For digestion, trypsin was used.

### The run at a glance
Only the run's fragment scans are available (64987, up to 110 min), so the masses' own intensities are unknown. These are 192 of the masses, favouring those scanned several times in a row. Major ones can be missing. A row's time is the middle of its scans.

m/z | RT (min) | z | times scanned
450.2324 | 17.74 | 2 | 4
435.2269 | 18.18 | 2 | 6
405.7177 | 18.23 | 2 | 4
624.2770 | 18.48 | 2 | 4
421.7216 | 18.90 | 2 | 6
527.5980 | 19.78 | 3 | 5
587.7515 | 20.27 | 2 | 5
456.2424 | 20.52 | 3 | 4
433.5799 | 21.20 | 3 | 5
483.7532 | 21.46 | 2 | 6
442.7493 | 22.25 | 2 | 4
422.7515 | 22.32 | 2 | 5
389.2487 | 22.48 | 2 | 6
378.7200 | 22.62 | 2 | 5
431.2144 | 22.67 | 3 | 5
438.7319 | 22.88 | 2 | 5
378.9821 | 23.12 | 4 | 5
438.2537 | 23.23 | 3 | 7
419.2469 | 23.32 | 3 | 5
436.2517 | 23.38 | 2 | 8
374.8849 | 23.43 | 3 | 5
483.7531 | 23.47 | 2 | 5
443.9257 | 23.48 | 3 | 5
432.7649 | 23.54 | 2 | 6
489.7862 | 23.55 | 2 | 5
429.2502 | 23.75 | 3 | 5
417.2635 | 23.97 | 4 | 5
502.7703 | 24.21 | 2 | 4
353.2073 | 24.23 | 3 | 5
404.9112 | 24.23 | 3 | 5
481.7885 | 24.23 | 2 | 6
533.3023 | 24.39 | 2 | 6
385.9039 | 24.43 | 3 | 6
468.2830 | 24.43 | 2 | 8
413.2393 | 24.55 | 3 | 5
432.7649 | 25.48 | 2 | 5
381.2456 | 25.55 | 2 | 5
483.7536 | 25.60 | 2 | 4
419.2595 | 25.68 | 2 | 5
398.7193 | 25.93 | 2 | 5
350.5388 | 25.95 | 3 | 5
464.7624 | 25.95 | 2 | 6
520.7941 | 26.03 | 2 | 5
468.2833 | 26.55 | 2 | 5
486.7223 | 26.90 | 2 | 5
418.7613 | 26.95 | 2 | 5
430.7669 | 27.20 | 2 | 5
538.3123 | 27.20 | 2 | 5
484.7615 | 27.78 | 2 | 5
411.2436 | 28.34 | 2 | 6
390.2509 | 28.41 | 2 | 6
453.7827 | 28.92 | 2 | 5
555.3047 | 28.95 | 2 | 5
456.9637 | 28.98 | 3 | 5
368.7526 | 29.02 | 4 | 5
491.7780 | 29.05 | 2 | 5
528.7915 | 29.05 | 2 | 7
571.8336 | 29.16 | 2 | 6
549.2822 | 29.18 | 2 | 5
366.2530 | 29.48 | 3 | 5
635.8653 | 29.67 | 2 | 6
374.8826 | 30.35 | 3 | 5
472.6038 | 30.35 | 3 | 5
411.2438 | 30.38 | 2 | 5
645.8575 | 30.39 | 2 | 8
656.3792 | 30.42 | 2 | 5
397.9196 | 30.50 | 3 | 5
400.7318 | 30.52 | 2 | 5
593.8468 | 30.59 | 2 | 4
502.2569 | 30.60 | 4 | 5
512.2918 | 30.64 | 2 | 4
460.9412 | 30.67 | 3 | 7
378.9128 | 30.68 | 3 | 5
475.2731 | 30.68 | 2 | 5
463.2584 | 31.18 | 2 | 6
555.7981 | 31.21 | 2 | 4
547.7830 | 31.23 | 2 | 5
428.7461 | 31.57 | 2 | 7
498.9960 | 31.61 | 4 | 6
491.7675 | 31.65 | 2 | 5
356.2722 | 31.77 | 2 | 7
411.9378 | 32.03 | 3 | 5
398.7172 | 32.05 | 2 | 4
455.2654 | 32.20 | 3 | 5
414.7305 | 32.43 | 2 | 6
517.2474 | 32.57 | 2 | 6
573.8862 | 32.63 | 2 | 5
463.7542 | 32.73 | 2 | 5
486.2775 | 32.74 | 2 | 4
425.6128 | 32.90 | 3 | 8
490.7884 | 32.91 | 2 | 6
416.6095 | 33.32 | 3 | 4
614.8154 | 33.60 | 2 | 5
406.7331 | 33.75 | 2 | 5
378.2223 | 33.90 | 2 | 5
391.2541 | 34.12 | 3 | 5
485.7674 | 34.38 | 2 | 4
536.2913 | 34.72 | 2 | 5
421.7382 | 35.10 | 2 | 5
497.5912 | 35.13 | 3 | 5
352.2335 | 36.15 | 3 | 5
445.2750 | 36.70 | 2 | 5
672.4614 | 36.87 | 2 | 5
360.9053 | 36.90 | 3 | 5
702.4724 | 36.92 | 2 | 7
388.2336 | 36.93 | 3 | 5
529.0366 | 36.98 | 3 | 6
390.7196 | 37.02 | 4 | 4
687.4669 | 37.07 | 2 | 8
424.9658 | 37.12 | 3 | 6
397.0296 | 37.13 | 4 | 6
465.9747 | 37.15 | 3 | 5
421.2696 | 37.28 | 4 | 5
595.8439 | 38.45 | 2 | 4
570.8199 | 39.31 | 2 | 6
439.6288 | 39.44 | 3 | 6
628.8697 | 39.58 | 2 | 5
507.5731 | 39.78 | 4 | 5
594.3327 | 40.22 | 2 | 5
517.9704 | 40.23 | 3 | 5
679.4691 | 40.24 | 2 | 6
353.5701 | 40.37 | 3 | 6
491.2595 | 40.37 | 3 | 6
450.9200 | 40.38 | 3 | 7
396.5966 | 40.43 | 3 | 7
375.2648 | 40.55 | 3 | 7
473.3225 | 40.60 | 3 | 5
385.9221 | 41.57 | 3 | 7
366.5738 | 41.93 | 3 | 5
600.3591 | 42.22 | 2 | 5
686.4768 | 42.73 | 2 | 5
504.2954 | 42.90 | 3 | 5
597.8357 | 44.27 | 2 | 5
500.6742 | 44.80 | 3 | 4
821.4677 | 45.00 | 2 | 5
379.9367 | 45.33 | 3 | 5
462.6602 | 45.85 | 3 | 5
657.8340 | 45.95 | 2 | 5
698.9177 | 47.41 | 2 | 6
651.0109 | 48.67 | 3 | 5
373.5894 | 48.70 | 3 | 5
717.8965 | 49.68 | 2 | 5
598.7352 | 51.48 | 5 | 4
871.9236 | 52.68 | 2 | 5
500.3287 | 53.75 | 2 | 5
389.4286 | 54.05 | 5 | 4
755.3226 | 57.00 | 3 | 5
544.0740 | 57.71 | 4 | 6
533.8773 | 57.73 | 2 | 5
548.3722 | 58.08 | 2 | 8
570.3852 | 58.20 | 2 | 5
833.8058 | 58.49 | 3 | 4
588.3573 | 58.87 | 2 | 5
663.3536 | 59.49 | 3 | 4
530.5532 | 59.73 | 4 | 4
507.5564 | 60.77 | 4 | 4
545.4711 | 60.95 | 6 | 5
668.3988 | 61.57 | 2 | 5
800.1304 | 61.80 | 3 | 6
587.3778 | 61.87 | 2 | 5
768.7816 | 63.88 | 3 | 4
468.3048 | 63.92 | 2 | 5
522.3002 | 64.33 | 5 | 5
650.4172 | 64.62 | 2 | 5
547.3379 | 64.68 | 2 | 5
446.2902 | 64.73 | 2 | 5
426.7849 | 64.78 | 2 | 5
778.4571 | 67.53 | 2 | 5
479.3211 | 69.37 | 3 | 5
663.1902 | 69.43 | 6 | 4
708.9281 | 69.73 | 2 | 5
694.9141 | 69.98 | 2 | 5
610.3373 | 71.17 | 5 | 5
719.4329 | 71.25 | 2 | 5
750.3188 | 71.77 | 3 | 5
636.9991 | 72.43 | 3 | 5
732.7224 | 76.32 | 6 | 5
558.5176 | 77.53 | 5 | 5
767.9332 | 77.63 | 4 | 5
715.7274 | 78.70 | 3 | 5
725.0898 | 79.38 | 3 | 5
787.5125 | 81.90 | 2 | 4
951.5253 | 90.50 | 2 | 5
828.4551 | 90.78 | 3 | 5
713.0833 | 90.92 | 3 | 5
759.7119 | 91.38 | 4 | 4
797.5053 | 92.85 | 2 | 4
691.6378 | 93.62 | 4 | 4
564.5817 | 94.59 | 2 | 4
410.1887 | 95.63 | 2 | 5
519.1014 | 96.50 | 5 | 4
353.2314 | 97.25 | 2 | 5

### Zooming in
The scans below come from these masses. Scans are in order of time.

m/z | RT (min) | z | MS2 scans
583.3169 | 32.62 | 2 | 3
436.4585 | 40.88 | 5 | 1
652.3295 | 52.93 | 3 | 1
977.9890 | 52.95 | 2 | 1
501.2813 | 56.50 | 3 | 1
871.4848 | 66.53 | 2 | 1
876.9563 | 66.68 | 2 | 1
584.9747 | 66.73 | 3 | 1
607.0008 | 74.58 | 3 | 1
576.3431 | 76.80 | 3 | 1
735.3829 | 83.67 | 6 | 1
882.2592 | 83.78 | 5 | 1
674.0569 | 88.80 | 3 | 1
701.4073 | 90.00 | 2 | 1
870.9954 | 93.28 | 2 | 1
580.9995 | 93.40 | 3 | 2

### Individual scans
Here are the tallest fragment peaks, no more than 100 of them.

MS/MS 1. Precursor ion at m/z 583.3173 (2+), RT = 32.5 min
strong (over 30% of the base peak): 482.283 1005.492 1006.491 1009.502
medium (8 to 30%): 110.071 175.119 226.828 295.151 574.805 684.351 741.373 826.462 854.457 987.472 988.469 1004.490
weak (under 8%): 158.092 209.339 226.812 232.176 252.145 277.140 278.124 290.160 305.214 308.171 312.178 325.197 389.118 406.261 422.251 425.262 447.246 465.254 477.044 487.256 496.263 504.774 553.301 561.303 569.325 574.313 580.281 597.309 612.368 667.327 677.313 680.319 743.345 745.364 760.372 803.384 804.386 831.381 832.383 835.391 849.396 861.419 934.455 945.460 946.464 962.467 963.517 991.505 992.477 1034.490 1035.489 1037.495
Match: [+304.2071]-TYDGIHR, confident, 99%
Explained peaks:
m/z 110.071: imm(H)
m/z 158.092: y1-NH3+
m/z 175.119: y1+
m/z 295.151: y2-NH3+
m/z 305.214: cleaved tag
m/z 308.171: internal-GIH
m/z 312.178: y2+
m/z 406.261: b1+
m/z 425.262: y3+
m/z 465.254: y4-NH3+
m/z 482.283: y4+
m/z 487.256: b6-H2O++
m/z 496.263: b6++
m/z 569.325: b2+
m/z 574.313: parent-H2O++
m/z 574.805: parent-NH3++
m/z 580.281: y5-NH3+
m/z 597.309: y5+
m/z 684.351: b3+
m/z 741.373: b4+
m/z 743.345: y6-NH3+
m/z 760.372: y6+
m/z 826.462: a5+
m/z 854.457: b5+

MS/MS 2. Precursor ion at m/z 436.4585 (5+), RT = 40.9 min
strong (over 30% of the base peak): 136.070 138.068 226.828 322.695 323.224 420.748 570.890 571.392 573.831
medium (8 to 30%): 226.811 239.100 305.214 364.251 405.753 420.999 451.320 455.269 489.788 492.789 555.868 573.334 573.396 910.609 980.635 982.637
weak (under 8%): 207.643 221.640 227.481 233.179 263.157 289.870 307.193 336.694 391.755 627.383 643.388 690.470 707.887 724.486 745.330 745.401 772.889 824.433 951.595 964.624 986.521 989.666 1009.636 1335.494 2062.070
Match: unassigned

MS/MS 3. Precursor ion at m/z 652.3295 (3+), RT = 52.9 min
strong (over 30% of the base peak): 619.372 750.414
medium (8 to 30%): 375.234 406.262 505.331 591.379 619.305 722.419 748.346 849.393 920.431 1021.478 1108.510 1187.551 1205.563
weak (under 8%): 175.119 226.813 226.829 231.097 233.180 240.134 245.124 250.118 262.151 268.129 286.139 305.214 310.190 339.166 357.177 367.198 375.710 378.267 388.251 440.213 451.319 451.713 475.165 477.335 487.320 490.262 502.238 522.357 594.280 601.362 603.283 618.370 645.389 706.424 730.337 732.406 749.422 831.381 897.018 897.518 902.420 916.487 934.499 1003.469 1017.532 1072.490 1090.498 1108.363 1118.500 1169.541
Match: [+304.2071]-TVNMPSTATEEDISR, confident, 99%
Explained peaks:
m/z 175.119: y1+
m/z 231.097: internal-TE
m/z 245.124: y2-NH3+
m/z 262.151: y2+
m/z 268.129: internal-PST-H2O
m/z 286.139: internal-PST
m/z 305.214: cleaved tag
m/z 357.177: internal-PSTA
m/z 375.234: y3+
m/z 378.267: a1+
m/z 406.262: b1+
m/z 451.713: y8-H2O++
m/z 475.165: internal-TEED
m/z 477.335: a2+
m/z 487.320: b2-H2O+
m/z 490.262: y4+
m/z 502.238: y9-H2O++
m/z 505.331: b2+
m/z 591.379: a3+
m/z 594.280: y11-H2O++
m/z 601.362: b3-H2O+
m/z 603.283: y11++
m/z 619.305: y5+
m/z 619.372: b3+
m/z 722.419: a4+
m/z 730.337: y6-H2O+
m/z 732.406: b4-H2O+
m/z 748.346: y6+
m/z 750.414: b4+
m/z 831.381: y7-H2O+
m/z 849.393: y7+
m/z 902.420: y8-H2O+
m/z 916.487: b6-H2O+
m/z 920.431: y8+
m/z 934.499: b6+
m/z 1003.469: y9-H2O+
m/z 1017.532: b7-H2O+
m/z 1021.478: y9+
m/z 1090.498: y10-H2O+
m/z 1108.510: y10+
m/z 1187.551: y11-H2O+
m/z 1205.563: y11+

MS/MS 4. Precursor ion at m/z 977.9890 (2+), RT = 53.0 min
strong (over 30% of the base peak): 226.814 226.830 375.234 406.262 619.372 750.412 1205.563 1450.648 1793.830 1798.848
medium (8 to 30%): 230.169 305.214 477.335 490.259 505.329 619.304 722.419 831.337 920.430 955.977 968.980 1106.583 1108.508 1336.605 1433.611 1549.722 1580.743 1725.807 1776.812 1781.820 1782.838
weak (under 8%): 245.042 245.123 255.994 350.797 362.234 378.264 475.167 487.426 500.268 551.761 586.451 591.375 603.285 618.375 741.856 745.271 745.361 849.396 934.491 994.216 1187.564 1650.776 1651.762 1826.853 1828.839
Same neutral mass as scan 3, at another charge and at about the same time. Recurring here: that scan's y3+, y4+, y5+, y7+, y8+, y10+, y11+ and y11++.
Match: [+304.2071]-TVNMPSTATEEDISR, confident, 99%
Explained peaks:
m/z 245.123: y2-NH3+
m/z 305.214: cleaved tag
m/z 375.234: y3+
m/z 378.264: a1+
m/z 406.262: b1+
m/z 475.167: internal-TEED
m/z 477.335: a2+
m/z 490.259: y4+
m/z 505.329: b2+
m/z 591.375: a3+
m/z 603.285: y11++
m/z 619.304: y5+
m/z 619.372: b3+
m/z 722.419: a4+
m/z 750.412: b4+
m/z 849.396: y7+
m/z 920.430: y8+
m/z 934.491: b6+
m/z 968.980: parent-H2O++
m/z 1106.583: b8+
m/z 1108.508: y10+
m/z 1205.563: y11+
m/z 1336.605: y12+
m/z 1433.611: y13-NH3+
m/z 1450.648: y13+
m/z 1549.722: y14+
m/z 1580.743: b12+

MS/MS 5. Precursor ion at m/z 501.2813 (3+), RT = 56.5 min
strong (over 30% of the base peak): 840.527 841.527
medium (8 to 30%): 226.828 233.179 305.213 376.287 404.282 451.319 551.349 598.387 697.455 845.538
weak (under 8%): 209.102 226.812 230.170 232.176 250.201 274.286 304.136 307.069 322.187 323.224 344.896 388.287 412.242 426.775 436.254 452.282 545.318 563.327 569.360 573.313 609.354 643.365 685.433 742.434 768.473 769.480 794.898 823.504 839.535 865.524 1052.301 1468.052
Match: not identified

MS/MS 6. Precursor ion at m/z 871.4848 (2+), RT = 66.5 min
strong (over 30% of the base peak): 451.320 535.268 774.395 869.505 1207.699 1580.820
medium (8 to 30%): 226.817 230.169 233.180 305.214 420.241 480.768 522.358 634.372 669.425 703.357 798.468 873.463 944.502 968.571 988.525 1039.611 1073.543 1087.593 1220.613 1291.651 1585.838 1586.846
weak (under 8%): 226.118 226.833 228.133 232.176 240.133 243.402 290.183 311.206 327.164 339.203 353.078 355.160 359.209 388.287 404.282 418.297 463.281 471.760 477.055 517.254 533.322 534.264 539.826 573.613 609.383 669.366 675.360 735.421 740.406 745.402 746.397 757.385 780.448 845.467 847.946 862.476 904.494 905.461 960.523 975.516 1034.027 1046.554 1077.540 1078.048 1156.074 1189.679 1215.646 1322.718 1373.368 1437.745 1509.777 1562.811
Match: [+304.2071]-DDPAAVAEFAK[+304.2071], confident, 99%
Explained peaks:
m/z 240.133: internal-PAA
m/z 305.214: cleaved tag
m/z 339.203: internal-PAAV
m/z 355.160: internal-DPAA
m/z 420.241: b1+
m/z 451.320: y1+
m/z 517.254: b2-H2O+
m/z 522.358: y2+
m/z 535.268: b2+
m/z 669.425: y3+
m/z 675.360: a4+
m/z 703.357: b4+
m/z 746.397: a5+
m/z 774.395: b5+
m/z 798.468: y4+
m/z 845.467: a6+
m/z 862.476: parent-H2O++
m/z 869.505: y5+
m/z 873.463: b6+
m/z 944.502: b7+
m/z 968.571: y6+
m/z 1039.611: y7+
m/z 1073.543: b8+
m/z 1189.679: y9-H2O+
m/z 1207.699: y9+
m/z 1220.613: b9+
m/z 1291.651: b10+
m/z 1322.718: y10+

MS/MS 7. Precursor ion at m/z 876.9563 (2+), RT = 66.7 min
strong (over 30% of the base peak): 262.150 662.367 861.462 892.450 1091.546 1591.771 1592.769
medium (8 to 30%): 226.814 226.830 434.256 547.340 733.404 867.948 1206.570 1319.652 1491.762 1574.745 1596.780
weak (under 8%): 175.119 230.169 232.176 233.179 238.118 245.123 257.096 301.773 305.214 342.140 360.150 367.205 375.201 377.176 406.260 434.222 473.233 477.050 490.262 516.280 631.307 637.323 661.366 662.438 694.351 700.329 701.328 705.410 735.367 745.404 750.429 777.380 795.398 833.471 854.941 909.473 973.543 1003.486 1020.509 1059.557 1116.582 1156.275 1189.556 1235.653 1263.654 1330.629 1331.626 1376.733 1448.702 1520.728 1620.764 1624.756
Match: [+304.2071]-ELDAQPTGFLDSR, confident, 99%
Explained peaks:
m/z 175.119: y1+
m/z 245.123: y2-NH3+
m/z 262.150: y2+
m/z 305.214: cleaved tag
m/z 360.150: y3-NH3+
m/z 377.176: y3+
m/z 406.260: a1+
m/z 434.256: b1+
m/z 473.233: y4-NH3+
m/z 490.262: y4+
m/z 516.280: internal-PTGFL
m/z 547.340: b2+
m/z 631.307: internal-PTGFLD
m/z 637.323: y5+
m/z 662.367: b3+
m/z 694.351: y6+
m/z 705.410: a4+
m/z 733.404: b4+
m/z 777.380: y7-H2O+
m/z 795.398: y7+
m/z 833.471: a5+
m/z 861.462: b5+
m/z 867.948: parent-H2O++
m/z 892.450: y8+
m/z 1003.486: y9-NH3+
m/z 1020.509: y9+
m/z 1059.557: b7+
m/z 1091.546: y10+
m/z 1116.582: b8+
m/z 1189.556: y11-NH3+
m/z 1206.570: y11+
m/z 1235.653: a9+
m/z 1263.654: b9+
m/z 1319.652: y12+
m/z 1376.733: b10+
m/z 1491.762: b11+

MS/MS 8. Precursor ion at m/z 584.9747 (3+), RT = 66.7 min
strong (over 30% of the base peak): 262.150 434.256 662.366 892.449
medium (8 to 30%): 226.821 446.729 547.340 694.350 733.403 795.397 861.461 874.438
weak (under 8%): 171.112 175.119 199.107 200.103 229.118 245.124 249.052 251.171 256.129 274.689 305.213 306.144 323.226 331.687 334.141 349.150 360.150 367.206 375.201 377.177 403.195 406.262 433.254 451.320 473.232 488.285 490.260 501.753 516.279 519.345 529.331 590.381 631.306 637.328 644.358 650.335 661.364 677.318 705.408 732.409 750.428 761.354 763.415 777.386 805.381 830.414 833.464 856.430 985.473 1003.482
The same neutral mass as scan 7, at another charge and at about the same time. Recurring here: that scan's y1+, y2+, y3+, y4+, y5+, y6+, y7+ and y8+.
Match: [+304.2071]-ELDAQPTGFLDSR, confident, 99%
Explained peaks:
m/z 171.112: internal-PT-CO
m/z 175.119: y1+
m/z 199.107: internal-PT
m/z 200.103: internal-AQ
m/z 229.118: internal-LD
m/z 245.124: y2-NH3+
m/z 256.129: internal-PTG
m/z 262.150: y2+
m/z 305.213: cleaved tag
m/z 306.144: internal-TGF
m/z 360.150: y3-NH3+
m/z 377.177: y3+
m/z 403.195: internal-PTGF
m/z 406.262: a1+
m/z 434.256: b1+
m/z 446.729: y8++
m/z 473.232: y4-NH3+
m/z 490.260: y4+
m/z 501.753: y9-H2O++
m/z 516.279: internal-PTGFL
m/z 519.345: a2+
m/z 529.331: b2-H2O+
m/z 547.340: b2+
m/z 631.306: internal-PTGFLD
m/z 637.328: y5+
m/z 644.358: b3-H2O+
m/z 662.366: b3+
m/z 677.318: y6-NH3+
m/z 694.350: y6+
m/z 705.408: a4+
m/z 733.403: b4+
m/z 777.386: y7-H2O+
m/z 795.397: y7+
m/z 833.464: a5+
m/z 861.461: b5+
m/z 874.438: y8-H2O+
m/z 892.449: y8+
m/z 1003.482: y9-NH3+

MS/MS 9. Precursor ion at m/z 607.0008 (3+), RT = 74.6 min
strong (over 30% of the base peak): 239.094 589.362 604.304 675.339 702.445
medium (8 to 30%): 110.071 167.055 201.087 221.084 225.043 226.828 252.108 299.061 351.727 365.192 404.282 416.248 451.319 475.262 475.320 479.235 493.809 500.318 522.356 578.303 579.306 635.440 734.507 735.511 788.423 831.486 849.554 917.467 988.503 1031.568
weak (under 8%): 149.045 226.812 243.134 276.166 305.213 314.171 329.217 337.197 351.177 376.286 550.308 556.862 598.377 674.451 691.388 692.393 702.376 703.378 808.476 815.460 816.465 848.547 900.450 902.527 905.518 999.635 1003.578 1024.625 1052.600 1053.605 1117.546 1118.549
Match: [+304.2071]-VANLEAQ[+0.9840]LAEAQTR, confident, 99%
Explained peaks:
m/z 201.087: internal-EA
m/z 243.134: internal-LE
m/z 276.166: y2+
m/z 305.213: cleaved tag
m/z 314.171: internal-LEA
m/z 376.286: a1+
m/z 404.282: b1+
m/z 475.262: y4+
m/z 475.320: b2+
m/z 589.362: b3+
m/z 604.304: y5+
m/z 674.451: a4+
m/z 675.339: y6+
m/z 702.445: b4+
m/z 788.423: y7+
m/z 831.486: b5+
m/z 902.527: b6+
m/z 917.467: y8+
m/z 988.503: y9+
m/z 1003.578: a7+
m/z 1031.568: b7+
m/z 1117.546: y10+
m/z 1118.549: y10+ 13C

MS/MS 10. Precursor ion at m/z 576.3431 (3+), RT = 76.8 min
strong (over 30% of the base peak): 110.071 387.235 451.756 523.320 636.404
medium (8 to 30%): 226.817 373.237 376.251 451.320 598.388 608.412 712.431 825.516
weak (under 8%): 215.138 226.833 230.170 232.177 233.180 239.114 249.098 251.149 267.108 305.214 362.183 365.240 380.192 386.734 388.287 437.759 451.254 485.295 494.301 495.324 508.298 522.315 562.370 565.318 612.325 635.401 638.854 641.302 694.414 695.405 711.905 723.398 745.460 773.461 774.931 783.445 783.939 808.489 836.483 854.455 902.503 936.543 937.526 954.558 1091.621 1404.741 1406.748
Match: [+304.2071]-AFLHELNFK[+304.2071], confident, 99%
Explained peaks:
m/z 110.071: imm(H)
m/z 239.114: internal-HE-CO
m/z 249.098: internal-HE-H2O
m/z 251.149: internal-LH
m/z 267.108: internal-HE
m/z 305.214: cleaved tag
m/z 362.183: internal-LHE-H2O
m/z 376.251: b1+
m/z 380.192: internal-LHE
m/z 387.235: b4++
m/z 451.320: y1+
m/z 451.756: b5++
m/z 495.324: a2+
m/z 508.298: b6++
m/z 523.320: b2+
m/z 565.318: b7++
m/z 598.388: y2+
m/z 608.412: a3+
m/z 636.404: b3+
m/z 638.854: b8++
m/z 695.405: y3-NH3+
m/z 712.431: y3+
m/z 773.461: b4+
m/z 808.489: y4-NH3+
m/z 825.516: y4+
m/z 902.503: b5+
m/z 936.543: y5-H2O+
m/z 937.526: y5-NH3+
m/z 954.558: y5+
m/z 1091.621: y6+

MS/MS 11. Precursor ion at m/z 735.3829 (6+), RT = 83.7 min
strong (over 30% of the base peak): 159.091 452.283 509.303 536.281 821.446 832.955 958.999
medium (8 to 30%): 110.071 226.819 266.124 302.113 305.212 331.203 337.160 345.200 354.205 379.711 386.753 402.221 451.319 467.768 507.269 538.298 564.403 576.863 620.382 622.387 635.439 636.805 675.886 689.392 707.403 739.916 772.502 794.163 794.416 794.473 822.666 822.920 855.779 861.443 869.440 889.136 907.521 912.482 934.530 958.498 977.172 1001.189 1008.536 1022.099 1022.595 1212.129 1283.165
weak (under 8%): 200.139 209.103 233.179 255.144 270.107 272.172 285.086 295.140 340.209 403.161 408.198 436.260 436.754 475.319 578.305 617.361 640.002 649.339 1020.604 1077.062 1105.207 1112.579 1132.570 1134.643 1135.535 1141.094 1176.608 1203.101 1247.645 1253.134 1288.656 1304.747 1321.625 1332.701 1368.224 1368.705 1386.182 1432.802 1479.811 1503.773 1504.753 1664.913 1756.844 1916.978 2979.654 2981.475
Match: [+304.2071]-FGPTNIWDTAAGHAVAAAAGAHVHDWQGK[+304.2071]PLDYTPR, confident, 99%
Explained peaks:
m/z 110.071: imm(H)
m/z 159.091: imm(W)
m/z 209.103: internal-HA
m/z 255.144: y2-NH3+
m/z 266.124: internal-AGH
m/z 272.172: y2+
m/z 302.113: internal-WD
m/z 305.212: cleaved tag
m/z 337.160: internal-AAGH
m/z 403.161: internal-WDT
m/z 452.283: b1+
m/z 509.303: b2+
m/z 536.281: y4+
m/z 675.886: y9++
m/z 689.392: b4-H2O+
m/z 707.403: b4+
m/z 739.916: y10++
m/z 821.446: b5+
m/z 832.955: y11++
m/z 855.779: y21+++
m/z 861.443: y7+
m/z 912.482: y23+++
m/z 934.530: b6+
m/z 958.999: y13++
m/z 1008.536: y14++
m/z 1077.062: y15++
m/z 1112.579: y16++
m/z 1132.570: y17-NH3++
m/z 1141.094: y17++
m/z 1176.608: y18++
m/z 1212.129: y19++
m/z 1247.645: y20++
m/z 1283.165: y21++
m/z 1332.701: y22++
m/z 1368.224: y23++
m/z 1664.913: y11+
m/z 1916.978: y13+

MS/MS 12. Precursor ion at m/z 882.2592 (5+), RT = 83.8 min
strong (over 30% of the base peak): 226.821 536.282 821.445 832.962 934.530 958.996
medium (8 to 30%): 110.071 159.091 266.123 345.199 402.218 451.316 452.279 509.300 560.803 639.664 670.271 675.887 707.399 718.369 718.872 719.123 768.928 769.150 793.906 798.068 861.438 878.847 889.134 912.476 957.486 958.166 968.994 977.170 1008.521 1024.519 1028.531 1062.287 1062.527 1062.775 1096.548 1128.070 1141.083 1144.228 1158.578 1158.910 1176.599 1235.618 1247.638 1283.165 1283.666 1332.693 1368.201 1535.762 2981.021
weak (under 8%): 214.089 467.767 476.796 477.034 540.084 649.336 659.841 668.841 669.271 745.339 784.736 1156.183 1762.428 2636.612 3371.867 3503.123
The same neutral mass as scan 11, in a different charge state and at about the same time. The peaks in common include scan 11's y14++, y17++, y18++, y20++, y21++, y22++, y23++ and y23+++.
Match: [+304.2071]-FGPTNIWDTAAGHAVAAAAGAHVHDWQGK[+304.2071]PLDYTPR, confident, 99%
Explained peaks:
m/z 110.071: imm(H)
m/z 159.091: imm(W)
m/z 266.123: internal-AGH
m/z 452.279: b1+
m/z 509.300: b2+
m/z 536.282: y4+
m/z 639.664: y13+++
m/z 675.887: y9++
m/z 707.399: b4+
m/z 718.369: y15+++
m/z 784.736: y18+++
m/z 798.068: b22+++
m/z 821.445: b5+
m/z 832.962: y11++
m/z 861.438: y7+
m/z 878.847: parent-NH3^5
m/z 912.476: y23+++
m/z 934.530: b6+
m/z 957.486: b16++
m/z 958.166: y24+++
m/z 958.996: y13++
m/z 977.170: y25+++
m/z 1008.521: y14++
m/z 1024.519: y27+++
m/z 1028.531: b18++
m/z 1096.548: y29+++
m/z 1128.070: b21++
m/z 1141.083: y17++
m/z 1158.578: y30+++
m/z 1158.910: y30+++ 13C
m/z 1176.599: y18++
m/z 1235.618: b8+
m/z 1247.638: y20++
m/z 1283.165: y21++
m/z 1283.666: y21++ 13C
m/z 1332.693: y22++
m/z 1368.201: y23++
m/z 1535.762: b12+

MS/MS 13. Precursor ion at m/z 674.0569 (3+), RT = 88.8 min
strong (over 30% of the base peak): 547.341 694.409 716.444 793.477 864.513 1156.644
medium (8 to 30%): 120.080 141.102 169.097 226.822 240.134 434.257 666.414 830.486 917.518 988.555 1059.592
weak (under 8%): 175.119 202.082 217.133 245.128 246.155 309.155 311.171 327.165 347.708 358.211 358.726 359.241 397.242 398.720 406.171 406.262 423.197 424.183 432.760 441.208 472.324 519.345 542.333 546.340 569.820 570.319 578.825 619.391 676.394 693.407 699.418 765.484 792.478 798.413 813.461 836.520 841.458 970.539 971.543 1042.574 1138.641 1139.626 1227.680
Match: [+304.2071]-ELFVAPAASNPFLLAR, confident, 99%
Explained peaks:
m/z 120.080: imm(F)
m/z 141.102: internal-AP-CO
m/z 169.097: internal-AP
m/z 175.119: y1+
m/z 202.082: internal-SN
m/z 217.133: internal-PF-CO
m/z 240.134: internal-APA
m/z 245.128: internal-PF
m/z 246.155: y2+
m/z 311.171: internal-APAA
m/z 327.165: internal-PAAS
m/z 358.211: internal-PFL
m/z 358.726: y6++
m/z 359.241: y3+
m/z 406.262: a1+
m/z 434.257: b1+
m/z 441.208: internal-PAASN
m/z 472.324: y4+
m/z 519.345: a2+
m/z 542.333: internal-PFLLA
m/z 547.341: b2+
m/z 569.820: y11-H2O++
m/z 570.319: y11-NH3++
m/z 578.825: y11++
m/z 619.391: y5+
m/z 666.414: a3+
m/z 676.394: b3-H2O+
m/z 694.409: b3+
m/z 699.418: y6-NH3+
m/z 716.444: y6+
m/z 765.484: a4+
m/z 793.477: b4+
m/z 813.461: y7-NH3+
m/z 830.486: y7+
m/z 836.520: a5+
m/z 864.513: b5+
m/z 917.518: y8+
m/z 970.539: y9-H2O+
m/z 971.543: y9-H2O+ 13C
m/z 988.555: y9+
m/z 1042.574: y10-NH3+
m/z 1059.592: y10+
m/z 1138.641: y11-H2O+
m/z 1139.626: y11-NH3+
m/z 1156.644: y11+
m/z 1227.680: y12+

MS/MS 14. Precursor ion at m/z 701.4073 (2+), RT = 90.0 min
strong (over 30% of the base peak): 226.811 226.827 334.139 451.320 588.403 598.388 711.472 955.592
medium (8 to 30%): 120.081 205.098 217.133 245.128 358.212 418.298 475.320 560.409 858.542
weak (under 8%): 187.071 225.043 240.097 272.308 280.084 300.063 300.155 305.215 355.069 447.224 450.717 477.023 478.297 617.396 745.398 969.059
Match: FGELPFLFK[+304.2071], confident, 99%
Explained peaks:
m/z 120.081: imm(F)
m/z 187.071: internal-GE
m/z 205.098: b2+
m/z 217.133: internal-PF-CO
m/z 245.128: internal-PF
m/z 300.155: internal-GEL
m/z 305.215: cleaved tag
m/z 334.139: b3+
m/z 358.212: internal-LPF
m/z 447.224: b4+
m/z 451.320: y1+
m/z 478.297: y5++
m/z 598.388: y2+
m/z 711.472: y3+
m/z 858.542: y4+
m/z 955.592: y5+

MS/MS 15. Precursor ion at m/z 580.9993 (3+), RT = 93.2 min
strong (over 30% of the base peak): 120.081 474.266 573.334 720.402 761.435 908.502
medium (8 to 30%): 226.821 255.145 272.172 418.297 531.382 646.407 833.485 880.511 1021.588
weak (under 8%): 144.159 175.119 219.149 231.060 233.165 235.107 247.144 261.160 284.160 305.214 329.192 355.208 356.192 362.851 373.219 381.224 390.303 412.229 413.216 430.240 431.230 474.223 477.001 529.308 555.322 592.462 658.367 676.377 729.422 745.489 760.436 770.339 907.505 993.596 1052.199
Match: [+304.2071]-LIDDFLFVTTPR, confident, 99%
Explained peaks:
m/z 120.081: imm(F)
m/z 175.119: y1+
m/z 219.149: internal-FV-CO
m/z 231.060: internal-DD
m/z 233.165: internal-FL-CO
m/z 247.144: internal-FV
m/z 255.145: y2-NH3+
m/z 261.160: internal-FL
m/z 272.172: y2+
m/z 305.214: cleaved tag
m/z 355.208: y3-H2O+
m/z 356.192: y3-NH3+
m/z 373.219: y3+
m/z 390.303: a1+
m/z 418.297: b1+
m/z 474.266: y4+
m/z 531.382: b2+
m/z 555.322: y5-H2O+
m/z 573.334: y5+
m/z 646.407: b3+
m/z 720.402: y6+
m/z 761.435: b4+
m/z 833.485: y7+
m/z 880.511: a5+
m/z 908.502: b5+
m/z 993.596: a6+
m/z 1021.588: b6+

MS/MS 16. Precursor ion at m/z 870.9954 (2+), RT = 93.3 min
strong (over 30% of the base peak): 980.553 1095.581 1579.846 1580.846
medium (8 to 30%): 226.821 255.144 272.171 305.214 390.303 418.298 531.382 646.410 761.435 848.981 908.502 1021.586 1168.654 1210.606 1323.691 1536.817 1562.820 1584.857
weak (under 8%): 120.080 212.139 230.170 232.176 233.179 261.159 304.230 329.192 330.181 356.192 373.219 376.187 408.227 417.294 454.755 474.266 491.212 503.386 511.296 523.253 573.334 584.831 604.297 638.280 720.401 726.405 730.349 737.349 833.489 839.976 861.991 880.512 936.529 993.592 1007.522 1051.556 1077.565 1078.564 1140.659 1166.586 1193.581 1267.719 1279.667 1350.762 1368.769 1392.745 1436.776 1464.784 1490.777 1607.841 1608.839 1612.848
The same neutral mass as scan 15, at another charge and at about the same time. The peaks in common include scan 15's b5+, b6+, y2+, y3+, y4+, y5+, y6+ and y7+.
Match: [+304.2071]-LIDDFLFVTTPR, confident, 99%
Explained peaks:
m/z 120.080: imm(F)
m/z 255.144: y2-NH3+
m/z 261.159: internal-FL
m/z 272.171: y2+
m/z 305.214: cleaved tag
m/z 356.192: y3-NH3+
m/z 373.219: y3+
m/z 376.187: internal-DFL
m/z 390.303: a1+
m/z 408.227: internal-FLF
m/z 418.298: b1+
m/z 474.266: y4+
m/z 491.212: internal-IDDF
m/z 503.386: a2+
m/z 523.253: internal-DFLF
m/z 531.382: b2+
m/z 573.334: y5+
m/z 646.410: b3+
m/z 720.401: y6+
m/z 761.435: b4+
m/z 833.489: y7+
m/z 861.991: parent-H2O++
m/z 880.512: a5+
m/z 908.502: b5+
m/z 980.553: y8+
m/z 993.592: a6+
m/z 1021.586: b6+
m/z 1077.565: y9-H2O+
m/z 1078.564: y9-NH3+
m/z 1095.581: y9+
m/z 1140.659: a7+
m/z 1168.654: b7+
m/z 1193.581: y10-NH3+
m/z 1210.606: y10+
m/z 1267.719: b8+
m/z 1323.691: y11+
m/z 1350.762: b9-H2O+
m/z 1368.769: b9+

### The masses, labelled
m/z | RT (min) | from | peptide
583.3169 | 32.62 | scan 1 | [+304.2071]-TYDGIHR
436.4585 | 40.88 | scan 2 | no label
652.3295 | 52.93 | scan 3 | [+304.2071]-TVNMPSTATEEDISR
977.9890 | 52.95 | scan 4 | [+304.2071]-TVNMPSTATEEDISR
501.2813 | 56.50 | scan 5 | no label
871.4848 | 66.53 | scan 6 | [+304.2071]-DDPAAVAEFAK[+304.2071]
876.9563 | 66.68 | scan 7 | [+304.2071]-ELDAQPTGFLDSR
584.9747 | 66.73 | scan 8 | [+304.2071]-ELDAQPTGFLDSR
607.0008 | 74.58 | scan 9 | [+304.2071]-VANLEAQ[+0.9840]LAEAQTR
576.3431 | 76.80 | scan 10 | [+304.2071]-AFLHELNFK[+304.2071]
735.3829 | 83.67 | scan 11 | [+304.2071]-FGPTNIWDTAAGHAVAAAAGAHVHDWQGK[+304.2071]PLDYTPR
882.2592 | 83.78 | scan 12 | [+304.2071]-FGPTNIWDTAAGHAVAAAAGAHVHDWQGK[+304.2071]PLDYTPR
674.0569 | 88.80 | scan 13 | [+304.2071]-ELFVAPAASNPFLLAR
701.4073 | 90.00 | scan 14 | FGELPFLFK[+304.2071]
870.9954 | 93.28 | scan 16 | [+304.2071]-LIDDFLFVTTPR
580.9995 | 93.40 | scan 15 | [+304.2071]-LIDDFLFVTTPR